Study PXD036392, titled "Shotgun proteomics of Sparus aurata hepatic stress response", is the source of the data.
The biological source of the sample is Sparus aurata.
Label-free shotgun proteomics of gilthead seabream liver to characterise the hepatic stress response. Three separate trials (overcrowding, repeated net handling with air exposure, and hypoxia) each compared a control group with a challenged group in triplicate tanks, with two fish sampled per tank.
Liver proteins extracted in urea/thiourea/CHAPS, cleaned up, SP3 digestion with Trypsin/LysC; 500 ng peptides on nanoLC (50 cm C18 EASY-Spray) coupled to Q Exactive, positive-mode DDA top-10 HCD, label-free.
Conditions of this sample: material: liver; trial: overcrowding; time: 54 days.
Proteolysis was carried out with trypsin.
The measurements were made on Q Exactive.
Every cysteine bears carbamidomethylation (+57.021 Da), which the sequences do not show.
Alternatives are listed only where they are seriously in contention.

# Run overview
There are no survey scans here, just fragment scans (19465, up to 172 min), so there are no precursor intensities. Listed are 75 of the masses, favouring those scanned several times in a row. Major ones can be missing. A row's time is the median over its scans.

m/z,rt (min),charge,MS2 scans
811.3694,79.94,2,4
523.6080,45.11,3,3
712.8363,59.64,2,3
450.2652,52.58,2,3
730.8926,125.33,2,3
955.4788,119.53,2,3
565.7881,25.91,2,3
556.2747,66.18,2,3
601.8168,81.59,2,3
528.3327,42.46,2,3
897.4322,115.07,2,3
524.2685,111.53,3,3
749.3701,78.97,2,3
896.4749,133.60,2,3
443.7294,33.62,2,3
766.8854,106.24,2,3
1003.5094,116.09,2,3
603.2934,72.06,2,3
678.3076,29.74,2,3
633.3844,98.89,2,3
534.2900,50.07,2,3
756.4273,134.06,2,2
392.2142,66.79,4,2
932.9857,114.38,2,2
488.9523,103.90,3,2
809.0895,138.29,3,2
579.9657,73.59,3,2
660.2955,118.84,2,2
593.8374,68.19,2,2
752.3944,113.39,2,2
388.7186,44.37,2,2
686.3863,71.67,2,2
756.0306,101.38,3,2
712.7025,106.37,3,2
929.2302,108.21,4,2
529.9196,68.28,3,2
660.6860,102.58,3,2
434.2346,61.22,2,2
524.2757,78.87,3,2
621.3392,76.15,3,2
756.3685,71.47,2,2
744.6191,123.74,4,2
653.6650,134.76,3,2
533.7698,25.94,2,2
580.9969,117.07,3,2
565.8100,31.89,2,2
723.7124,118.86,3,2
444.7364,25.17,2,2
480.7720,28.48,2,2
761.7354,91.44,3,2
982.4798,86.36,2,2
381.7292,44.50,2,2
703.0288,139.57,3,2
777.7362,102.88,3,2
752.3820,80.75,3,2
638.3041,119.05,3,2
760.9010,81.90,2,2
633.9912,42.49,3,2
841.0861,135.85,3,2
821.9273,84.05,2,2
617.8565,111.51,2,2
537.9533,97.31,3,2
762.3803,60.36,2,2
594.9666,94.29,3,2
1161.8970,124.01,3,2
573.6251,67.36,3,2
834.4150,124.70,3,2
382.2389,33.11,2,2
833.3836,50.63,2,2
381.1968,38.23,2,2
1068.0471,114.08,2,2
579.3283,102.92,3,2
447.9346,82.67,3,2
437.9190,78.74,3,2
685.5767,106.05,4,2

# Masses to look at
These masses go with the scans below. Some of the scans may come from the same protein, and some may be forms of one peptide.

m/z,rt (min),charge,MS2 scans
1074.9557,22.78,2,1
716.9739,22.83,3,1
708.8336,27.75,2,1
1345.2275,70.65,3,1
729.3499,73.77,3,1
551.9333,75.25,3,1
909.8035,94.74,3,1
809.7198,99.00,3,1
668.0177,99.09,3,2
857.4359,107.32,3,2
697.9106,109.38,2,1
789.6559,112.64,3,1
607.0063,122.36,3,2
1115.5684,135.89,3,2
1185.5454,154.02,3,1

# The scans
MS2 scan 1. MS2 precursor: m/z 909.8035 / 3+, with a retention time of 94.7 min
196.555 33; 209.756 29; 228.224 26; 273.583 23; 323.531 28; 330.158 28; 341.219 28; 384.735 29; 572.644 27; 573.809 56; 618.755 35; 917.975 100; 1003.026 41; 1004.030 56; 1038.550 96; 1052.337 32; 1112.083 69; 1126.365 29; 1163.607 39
Candidate: VSDTTFAGIPVTVYEPPAGGEGHLRR as its M+1 isotope - 0.60 or anything else - 0.40
Fragment ions: [(573.81, "y11++"), (917.98, "y17++"), (1003.03, "y19++"), (1038.55, "y20++"), (1112.08, "y21++")]

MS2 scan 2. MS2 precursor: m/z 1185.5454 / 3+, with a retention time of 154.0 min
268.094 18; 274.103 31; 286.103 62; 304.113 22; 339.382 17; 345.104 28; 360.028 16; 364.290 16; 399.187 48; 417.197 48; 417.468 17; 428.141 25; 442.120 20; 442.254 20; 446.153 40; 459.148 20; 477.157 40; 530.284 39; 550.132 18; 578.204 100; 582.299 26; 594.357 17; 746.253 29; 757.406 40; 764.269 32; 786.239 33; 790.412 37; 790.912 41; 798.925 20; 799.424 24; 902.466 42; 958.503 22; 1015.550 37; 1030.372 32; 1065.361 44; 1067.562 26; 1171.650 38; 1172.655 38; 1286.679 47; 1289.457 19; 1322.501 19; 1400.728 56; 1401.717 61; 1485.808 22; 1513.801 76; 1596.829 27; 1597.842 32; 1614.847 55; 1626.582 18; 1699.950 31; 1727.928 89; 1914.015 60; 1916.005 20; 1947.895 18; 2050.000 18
Candidate: DSTLIMQLLRDNLTLW[Oxidation]TSENQGDEGETGDGDN as its M+1 isotope - 0.90
Fragment ions: [(477.16, "y5+"), (578.20, "y6+"), (764.27, "y8+"), (1065.36, "y11+"), (304.11, "b3+"), (417.20, "b4+"), (530.28, "b5+"), (902.47, "b8+"), (1015.55, "b9+"), (1171.65, "b10+"), (1286.68, "b11+"), (1400.73, "b12+"), (1513.80, "b13+"), (757.41, "b13++"), (1614.85, "b14+"), (1727.93, "b15+"), (459.15, "y5-H2O+"), (746.25, "y8-H2O+"), (1289.46, "y13-H2O+"), (286.10, "b3-H2O+"), (399.19, "b4-H2O+"), (1596.83, "b14-H2O+"), (798.93, "b14-H2O++"), (799.42, "b14-NH3++"), (1485.81, "a13+"), (1699.95, "a15+"), (274.10, "internal TGD"), (345.10, "internal GDGD"), (1172.66, "b10+ iso1"), (1597.84, "b14-H2O+ iso1")]

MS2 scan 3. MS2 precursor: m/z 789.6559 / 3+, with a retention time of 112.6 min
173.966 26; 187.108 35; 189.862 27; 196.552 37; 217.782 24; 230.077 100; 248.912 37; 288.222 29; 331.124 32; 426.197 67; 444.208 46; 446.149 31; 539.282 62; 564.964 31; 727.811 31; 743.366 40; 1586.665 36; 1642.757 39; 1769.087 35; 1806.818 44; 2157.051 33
Candidate: DNLTLWTSENQGDEGETGDGDN - 0.60 or anything else - 0.40
Fragment ions: [(230.08, "b2+"), (444.21, "b4+"), (743.37, "b6+"), (426.20, "b4-H2O+"), (539.28, "b5-H2O+"), (1586.67, "b14-NH3+"), (331.12, "internal SEN")]

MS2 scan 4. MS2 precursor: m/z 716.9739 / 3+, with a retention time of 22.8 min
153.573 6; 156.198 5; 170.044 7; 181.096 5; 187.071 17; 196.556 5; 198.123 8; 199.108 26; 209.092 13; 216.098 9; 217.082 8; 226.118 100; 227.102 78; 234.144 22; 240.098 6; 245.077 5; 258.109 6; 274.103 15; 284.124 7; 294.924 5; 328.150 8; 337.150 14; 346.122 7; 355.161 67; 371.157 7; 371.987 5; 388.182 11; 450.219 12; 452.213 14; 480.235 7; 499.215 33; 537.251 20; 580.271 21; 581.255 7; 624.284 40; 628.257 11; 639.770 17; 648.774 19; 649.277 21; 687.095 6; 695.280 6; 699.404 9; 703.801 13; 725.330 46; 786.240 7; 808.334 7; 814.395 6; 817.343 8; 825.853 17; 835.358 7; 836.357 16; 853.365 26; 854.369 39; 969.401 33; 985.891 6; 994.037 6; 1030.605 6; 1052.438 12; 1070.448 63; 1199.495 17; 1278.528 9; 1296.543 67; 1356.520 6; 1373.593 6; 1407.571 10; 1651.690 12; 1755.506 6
Candidate: SGEPQPEQPETDETSSSESK - 0.99
Fragment ions: [(234.14, "y2+"), (450.22, "y4+"), (537.25, "y5+"), (624.28, "y6+"), (725.33, "y7+"), (854.37, "y8+"), (969.40, "y9+"), (1070.45, "y10+"), (1199.50, "y11+"), (1296.54, "y12+"), (648.77, "y12++"), (825.85, "y15++"), (274.10, "b3+"), (371.16, "b4+"), (499.22, "b5+"), (853.37, "b8+"), (1052.44, "y10-H2O+"), (639.77, "y12-H2O++"), (703.80, "y13-H2O++"), (817.34, "y15-NH3++"), (835.36, "b8-H2O+"), (187.07, "internal GE"), (198.12, "internal PQ-CO"), (199.11, "internal EP-CO"), (209.09, "internal EP-H2O"), (217.08, "internal TD"), (226.12, "internal PQ"), (227.10, "internal EP"), (240.10, "internal EQ-H2O"), (245.08, "internal DE"), (258.11, "internal EQ"), (284.12, "internal GEP"), (328.15, "internal PET"), (337.15, "internal EPQ-H2O"), (346.12, "internal ETD"), (355.16, "internal EPQ"), (452.21, "internal EPQP"), (580.27, "internal PQPEQ"), (581.26, "internal PEQPE"), (649.28, "y12++ iso1")]

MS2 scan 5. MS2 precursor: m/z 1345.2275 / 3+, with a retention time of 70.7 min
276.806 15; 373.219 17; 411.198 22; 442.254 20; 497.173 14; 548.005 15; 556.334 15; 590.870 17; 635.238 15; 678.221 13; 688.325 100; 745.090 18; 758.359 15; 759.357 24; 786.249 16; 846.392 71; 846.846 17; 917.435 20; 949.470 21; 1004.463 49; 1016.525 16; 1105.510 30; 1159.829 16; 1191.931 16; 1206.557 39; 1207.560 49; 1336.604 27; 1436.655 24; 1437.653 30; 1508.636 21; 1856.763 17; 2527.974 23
Candidate: SSHVPSSGPIEEGEDEEEDEEEEATETTSASAPAESER - 0.90
Fragment ions: [(688.33, "y6+"), (759.36, "y7+"), (846.39, "y8+"), (917.44, "y9+"), (1004.46, "y10+"), (1105.51, "y11+"), (1206.56, "y12+"), (1436.66, "y14+"), (411.20, "b4+"), (949.47, "b10+"), (1207.56, "b12+"), (1508.64, "b15+"), (1856.76, "b36-H2O++"), (1437.65, "y14+ iso1")]

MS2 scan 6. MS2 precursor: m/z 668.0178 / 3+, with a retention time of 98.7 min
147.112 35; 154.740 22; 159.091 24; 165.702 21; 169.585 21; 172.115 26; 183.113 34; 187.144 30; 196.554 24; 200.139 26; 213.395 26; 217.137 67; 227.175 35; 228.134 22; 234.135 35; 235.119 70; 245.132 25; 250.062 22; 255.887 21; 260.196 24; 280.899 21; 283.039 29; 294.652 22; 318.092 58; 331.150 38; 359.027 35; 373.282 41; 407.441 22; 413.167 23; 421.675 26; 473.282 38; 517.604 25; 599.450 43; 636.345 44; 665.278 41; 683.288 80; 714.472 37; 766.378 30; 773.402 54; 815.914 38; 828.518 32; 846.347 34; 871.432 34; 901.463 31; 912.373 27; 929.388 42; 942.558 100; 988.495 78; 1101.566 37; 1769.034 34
Candidate: HPNYNGYTINNDILLIK - 0.99
Fragment ions: [(147.11, "y1+"), (260.20, "y2+"), (373.28, "y3+"), (187.14, "y3++"), (599.45, "y5+"), (714.47, "y6+"), (828.52, "y7+"), (942.56, "y8+"), (235.12, "b2+"), (683.29, "b6+"), (846.35, "b7+"), (331.15, "b3-H2O+"), (665.28, "b6-H2O+"), (929.39, "b8-H2O+")]

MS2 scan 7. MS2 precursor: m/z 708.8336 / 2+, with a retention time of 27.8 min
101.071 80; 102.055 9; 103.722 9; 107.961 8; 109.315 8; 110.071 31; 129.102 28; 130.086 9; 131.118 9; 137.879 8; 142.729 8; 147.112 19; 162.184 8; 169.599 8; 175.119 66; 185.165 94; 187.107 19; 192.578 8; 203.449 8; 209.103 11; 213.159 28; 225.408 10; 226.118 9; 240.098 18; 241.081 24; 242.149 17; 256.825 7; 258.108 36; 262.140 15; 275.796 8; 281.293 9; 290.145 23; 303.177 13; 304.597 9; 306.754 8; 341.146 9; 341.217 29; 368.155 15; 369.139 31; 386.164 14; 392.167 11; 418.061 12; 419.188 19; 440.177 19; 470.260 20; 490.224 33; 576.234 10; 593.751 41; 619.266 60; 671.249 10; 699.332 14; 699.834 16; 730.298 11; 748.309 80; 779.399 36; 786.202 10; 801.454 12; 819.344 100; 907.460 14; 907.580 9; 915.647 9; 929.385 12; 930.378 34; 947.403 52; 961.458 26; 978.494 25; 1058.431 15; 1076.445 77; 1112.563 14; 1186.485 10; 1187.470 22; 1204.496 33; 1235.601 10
Candidate: VLQEQAEEAEDR - 0.99
Fragment ions: [(175.12, "y1+"), (290.15, "y2+"), (419.19, "y3+"), (490.22, "y4+"), (619.27, "y5+"), (748.31, "y6+"), (819.34, "y7+"), (947.40, "y8+"), (1076.45, "y9+"), (1204.50, "y10+"), (213.16, "b2+"), (341.22, "b3+"), (470.26, "b4+"), (730.30, "y6-H2O+"), (929.39, "y8-H2O+"), (930.38, "y8-NH3+"), (1058.43, "y9-H2O+"), (1186.49, "y10-H2O+"), (1187.47, "y10-NH3+"), (593.75, "y10-H2O++"), (185.17, "a2+"), (240.10, "internal QE-H2O"), (242.15, "internal LQ"), (258.11, "internal QE"), (368.16, "internal QEQ-H2O"), (386.16, "internal QEQ"), (101.07, "imm Q"), (102.06, "imm E")]

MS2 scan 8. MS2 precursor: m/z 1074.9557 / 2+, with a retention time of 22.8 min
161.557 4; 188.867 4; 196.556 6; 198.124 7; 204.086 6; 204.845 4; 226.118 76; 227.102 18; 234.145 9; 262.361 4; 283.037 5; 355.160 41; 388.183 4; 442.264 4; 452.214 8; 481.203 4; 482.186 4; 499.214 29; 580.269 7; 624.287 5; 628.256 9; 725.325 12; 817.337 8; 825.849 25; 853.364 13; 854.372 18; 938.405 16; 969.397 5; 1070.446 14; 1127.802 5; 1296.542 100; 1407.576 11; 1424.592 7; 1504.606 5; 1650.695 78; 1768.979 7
The same neutral mass as scan 4, in a different charge state and at about the same time. Shared peaks include that scan's y2+, y6+, y7+, y8+, y9+, y10+, y12+ and y15++.
Candidate: SGEPQPEQPETDETSSSESK - 0.90
Fragment ions: [(234.15, "y2+"), (624.29, "y6+"), (725.33, "y7+"), (854.37, "y8+"), (969.40, "y9+"), (1070.45, "y10+"), (1296.54, "y12+"), (1650.70, "y15+"), (825.85, "y15++"), (938.41, "y17++"), (499.21, "b5+"), (853.36, "b8+"), (817.34, "y15-NH3++"), (481.20, "b5-H2O+"), (482.19, "b5-NH3+"), (198.12, "internal PQ-CO"), (226.12, "internal PQ"), (227.10, "internal EP"), (355.16, "internal EPQ"), (452.21, "internal EPQP"), (580.27, "internal PQPEQ")]

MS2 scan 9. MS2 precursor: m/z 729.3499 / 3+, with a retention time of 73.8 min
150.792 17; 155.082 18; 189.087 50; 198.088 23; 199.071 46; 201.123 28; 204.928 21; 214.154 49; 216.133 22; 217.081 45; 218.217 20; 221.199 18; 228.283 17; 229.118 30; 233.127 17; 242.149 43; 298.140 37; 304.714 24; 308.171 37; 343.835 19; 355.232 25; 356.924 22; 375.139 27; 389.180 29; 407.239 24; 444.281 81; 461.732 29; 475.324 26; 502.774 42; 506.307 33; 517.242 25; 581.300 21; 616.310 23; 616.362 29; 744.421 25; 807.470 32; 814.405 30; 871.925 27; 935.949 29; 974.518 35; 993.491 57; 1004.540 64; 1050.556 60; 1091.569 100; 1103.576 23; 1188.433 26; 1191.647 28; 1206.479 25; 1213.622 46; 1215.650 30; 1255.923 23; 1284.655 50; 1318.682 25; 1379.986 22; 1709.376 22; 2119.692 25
Candidate: DTVENSQQAYQDAFNISKK - 0.90
Fragment ions: [(475.32, "y4+"), (807.47, "y7+"), (1050.56, "y9+"), (1213.62, "y10+"), (1284.66, "y11+"), (814.41, "y14++"), (935.95, "y16++"), (217.08, "b2+"), (199.07, "b2-H2O+"), (298.14, "b3-H2O+"), (189.09, "a2+")]
Further peaks fit a co-eluting peptide: LGHVVMGNNAVSPYQQVIEK [z=3] - b3+ 308.17, b4+ 407.24, b5+ 506.31, y5+ 616.36, y6+ 744.42, b10+ 993.49, y8+ 1004.54, y9+ 1091.57

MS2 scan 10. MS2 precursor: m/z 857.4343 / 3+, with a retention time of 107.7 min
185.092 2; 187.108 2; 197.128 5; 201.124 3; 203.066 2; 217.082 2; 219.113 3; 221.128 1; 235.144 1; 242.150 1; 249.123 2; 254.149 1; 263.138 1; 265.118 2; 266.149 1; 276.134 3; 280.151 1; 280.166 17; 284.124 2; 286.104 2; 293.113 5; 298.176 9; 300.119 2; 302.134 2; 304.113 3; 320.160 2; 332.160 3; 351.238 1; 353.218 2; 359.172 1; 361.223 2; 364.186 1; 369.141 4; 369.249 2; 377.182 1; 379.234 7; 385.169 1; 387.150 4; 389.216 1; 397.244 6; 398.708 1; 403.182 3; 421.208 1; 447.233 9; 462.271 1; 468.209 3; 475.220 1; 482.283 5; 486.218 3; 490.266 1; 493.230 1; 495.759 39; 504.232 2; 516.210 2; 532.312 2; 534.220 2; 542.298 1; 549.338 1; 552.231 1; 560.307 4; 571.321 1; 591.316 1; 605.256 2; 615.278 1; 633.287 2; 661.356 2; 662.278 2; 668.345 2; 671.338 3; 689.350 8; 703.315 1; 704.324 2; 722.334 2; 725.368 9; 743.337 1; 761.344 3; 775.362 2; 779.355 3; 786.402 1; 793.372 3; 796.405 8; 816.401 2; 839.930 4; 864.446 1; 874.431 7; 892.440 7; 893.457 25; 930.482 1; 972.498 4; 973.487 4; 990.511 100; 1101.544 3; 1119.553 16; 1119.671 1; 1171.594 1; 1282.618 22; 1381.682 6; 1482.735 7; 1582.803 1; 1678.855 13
Candidate: VSDTTFAGIPVTVYEPPAGGEGHLR - 0.99
Fragment ions: [(482.28, "y4+"), (668.35, "y6+"), (725.37, "y7+"), (796.41, "y8+"), (398.71, "y8++"), (893.46, "y9+"), (447.23, "y9++"), (990.51, "y10+"), (495.76, "y10++"), (1119.55, "y11+"), (1282.62, "y12+"), (1381.68, "y13+"), (1482.74, "y14+"), (1678.86, "y16+"), (839.93, "y16++"), (187.11, "b2+"), (302.13, "b3+"), (403.18, "b4+"), (504.23, "b5+"), (722.33, "b7+"), (779.36, "b8+"), (892.44, "b9+"), (972.50, "y10-H2O+"), (973.49, "y10-NH3+"), (1101.54, "y11-H2O+"), (284.12, "b3-H2O+"), (385.17, "b4-H2O+"), (486.22, "b5-H2O+"), (633.29, "b6-H2O+"), (704.32, "b7-H2O+"), (761.34, "b8-H2O+"), (874.43, "b9-H2O+"), (1171.59, "b12-H2O+"), (864.45, "a9+"), (197.13, "internal PV"), (201.12, "internal VT"), (203.07, "internal SD"), (217.08, "internal DT"), (219.11, "internal FA"), (221.13, "internal TF-CO"), (235.14, "internal VY-CO"), (242.15, "internal AGI"), (249.12, "internal TF"), (263.14, "internal VY"), (265.12, "internal YE-CO"), (266.15, "internal PPA"), (276.13, "internal FAG"), (280.17, "internal PVT-H2O"), (286.10, "internal SDT-H2O"), (293.11, "internal YE"), (298.18, "internal PVT"), (304.11, "internal SDT"), (320.16, "internal TFA"), (364.19, "internal TVY"), (377.18, "internal TFAG"), (389.22, "internal FAGI"), (397.24, "internal PVTV"), (421.21, "internal TTFA"), (493.23, "internal TVYE"), (560.31, "internal PVTVY"), (689.35, "internal PVTVYE")]

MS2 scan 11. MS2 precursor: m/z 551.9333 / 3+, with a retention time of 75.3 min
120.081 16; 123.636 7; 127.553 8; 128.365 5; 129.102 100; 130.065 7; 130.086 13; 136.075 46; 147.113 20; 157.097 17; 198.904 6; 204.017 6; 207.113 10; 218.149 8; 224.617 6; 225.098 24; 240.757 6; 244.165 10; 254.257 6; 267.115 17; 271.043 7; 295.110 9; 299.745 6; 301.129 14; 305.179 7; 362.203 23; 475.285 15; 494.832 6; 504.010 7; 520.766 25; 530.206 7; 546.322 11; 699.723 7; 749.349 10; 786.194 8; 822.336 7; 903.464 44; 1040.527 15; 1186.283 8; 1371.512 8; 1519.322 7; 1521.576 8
Candidate: GVMYYHGGGWALGSAK - 0.99
Fragment ions: [(147.11, "y1+"), (218.15, "y2+"), (305.18, "y3+"), (362.20, "y4+"), (475.29, "y5+"), (546.32, "y6+"), (903.46, "y10+"), (1040.53, "y11+"), (520.77, "y11++"), (749.35, "y14++"), (157.10, "b2+"), (130.09, "y1-NH3+"), (129.10, "a2+"), (267.12, "internal MY-CO"), (295.11, "internal MY"), (301.13, "internal YH"), (136.08, "imm Y")]

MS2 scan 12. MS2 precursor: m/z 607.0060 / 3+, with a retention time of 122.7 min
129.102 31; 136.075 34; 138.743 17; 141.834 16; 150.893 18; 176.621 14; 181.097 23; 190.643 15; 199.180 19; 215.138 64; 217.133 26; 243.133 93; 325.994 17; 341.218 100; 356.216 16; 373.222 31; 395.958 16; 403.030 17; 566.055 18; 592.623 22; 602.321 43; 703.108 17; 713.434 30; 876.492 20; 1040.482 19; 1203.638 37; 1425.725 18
Candidate: IEIIFPTEYPFKPPK - 0.99
Fragment ions: [(341.22, "y3+"), (876.49, "y7+"), (602.32, "y10++"), (243.13, "b2+"), (356.22, "b3+"), (1203.64, "b10+"), (129.10, "y1-H2O+"), (215.14, "a2+"), (373.22, "internal PFK"), (136.08, "imm Y")]

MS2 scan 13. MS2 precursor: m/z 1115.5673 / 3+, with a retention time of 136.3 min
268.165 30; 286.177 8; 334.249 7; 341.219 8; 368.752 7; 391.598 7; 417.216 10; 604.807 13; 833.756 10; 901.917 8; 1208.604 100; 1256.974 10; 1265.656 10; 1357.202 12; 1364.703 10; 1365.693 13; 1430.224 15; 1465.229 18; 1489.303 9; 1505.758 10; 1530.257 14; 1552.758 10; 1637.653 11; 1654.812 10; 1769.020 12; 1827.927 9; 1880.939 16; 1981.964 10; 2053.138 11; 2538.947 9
Candidate: ITAMAGSPSPLTTHVLNTGMGVPGSNMALSLYR - 0.90
Fragment ions: [(1208.60, "y11+"), (604.81, "y11++"), (1364.70, "y13+"), (1552.76, "y15+"), (1880.94, "y18+"), (1357.20, "y26++"), (1530.26, "y30++"), (286.18, "b3+"), (417.22, "b4+"), (1365.69, "b14+"), (268.17, "b3-H2O+")]

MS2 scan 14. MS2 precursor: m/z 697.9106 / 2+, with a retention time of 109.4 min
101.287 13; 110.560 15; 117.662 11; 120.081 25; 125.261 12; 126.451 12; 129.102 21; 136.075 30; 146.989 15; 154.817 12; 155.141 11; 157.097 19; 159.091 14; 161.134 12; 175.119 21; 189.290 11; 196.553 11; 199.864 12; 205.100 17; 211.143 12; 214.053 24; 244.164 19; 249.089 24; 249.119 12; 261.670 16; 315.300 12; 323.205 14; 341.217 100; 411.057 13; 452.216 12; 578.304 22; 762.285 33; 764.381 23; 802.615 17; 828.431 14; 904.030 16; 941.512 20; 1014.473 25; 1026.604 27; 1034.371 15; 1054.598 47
Candidate: ARLDWSVLLPPK - 0.80 or ARDLWSVLLPPK - 0.10
These differ by one swap of neighbours.
Fragment ions (first sequence): [(244.16, "y2+"), (341.22, "y3+"), (828.43, "b7+"), (941.51, "b8+"), (1054.60, "b9+"), (129.10, "y1-H2O+"), (323.21, "y3-H2O+"), (1026.60, "a9+"), (159.09, "imm W")]

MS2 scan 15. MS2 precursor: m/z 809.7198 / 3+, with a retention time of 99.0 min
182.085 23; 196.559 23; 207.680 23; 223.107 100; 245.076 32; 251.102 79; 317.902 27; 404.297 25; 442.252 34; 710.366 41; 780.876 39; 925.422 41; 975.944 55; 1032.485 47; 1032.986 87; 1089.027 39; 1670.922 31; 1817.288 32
Candidate: SYILTCEHDVLRDDGLMYAR - 0.90
Fragment ions: [(710.37, "y6+"), (780.88, "y13++"), (925.42, "y15++"), (975.94, "y16++"), (1032.49, "y17++"), (1089.03, "y18++"), (251.10, "b2+"), (223.11, "a2+"), (1032.99, "y17++ iso1")]

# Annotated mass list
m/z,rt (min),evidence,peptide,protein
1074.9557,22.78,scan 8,SGEPQPEQPETDETSSSESK,ZMPSTE24
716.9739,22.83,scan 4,SGEPQPEQPETDETSSSESK,ZMPSTE24
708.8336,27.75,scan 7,VLQEQAEEAEDR,Tropomyosin alpha-3 chain-like (A0A671UX99)
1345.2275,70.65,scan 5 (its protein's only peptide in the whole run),SSHVPSSGPIEEGEDEEEDEEEEATETTSASAPAESER,SLC4A2 (rests on one peptide)
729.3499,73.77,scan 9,DTVENSQQAYQDAFNISKK,YWHAB
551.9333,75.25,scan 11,GVMYYHGGGWALGSAK,nceh1a
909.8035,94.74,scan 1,VSDTTFAGIPVTVYEPPAGGEGHLRR as its M+1 isotope (uncertain),"nceh1a, if the peptide is right"
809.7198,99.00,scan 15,SYILTCEHDVLRDDGLMYAR,nceh1a
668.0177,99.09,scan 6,HPNYNGYTINNDILLIK,CTRB2
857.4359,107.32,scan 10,VSDTTFAGIPVTVYEPPAGGEGHLR,nceh1a
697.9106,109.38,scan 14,ARLDWSVLLPPK (uncertain),"nceh1a, if the peptide is right"
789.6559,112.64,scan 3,DNLTLWTSENQGDEGETGDGDN (uncertain),"YWHAB, if the peptide is right"
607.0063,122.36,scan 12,IEIIFPTEYPFKPPK,ube2l3b
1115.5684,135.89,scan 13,ITAMAGSPSPLTTHVLNTGMGVPGSNMALSLYR,5-hydroxyisourate hydrolase (A0A671UUY3)
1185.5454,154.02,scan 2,DSTLIMQLLRDNLTLW[Oxidation]TSENQGDEGETGDGDN as its M+1 isotope,YWHAB

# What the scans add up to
- Scans 2 and 9: 2 peptides of Tyrosine 3-monooxygenase/tryptophan 5-monooxygenase activation protein beta (YWHAB, A0A671UQC4). These scans cover residues 140-158 and 213-244 of its 244 residues. Scan 3 may belong here too.
- Scans 10, 11 and 15: 3 peptides of Neutral cholesterol ester hydrolase 1 (nceh1a, A0A671WPV2). These scans cover residues 92-116, 118-133 and 347-366 of its 415 residues. Scans 1 and 14 may belong here too.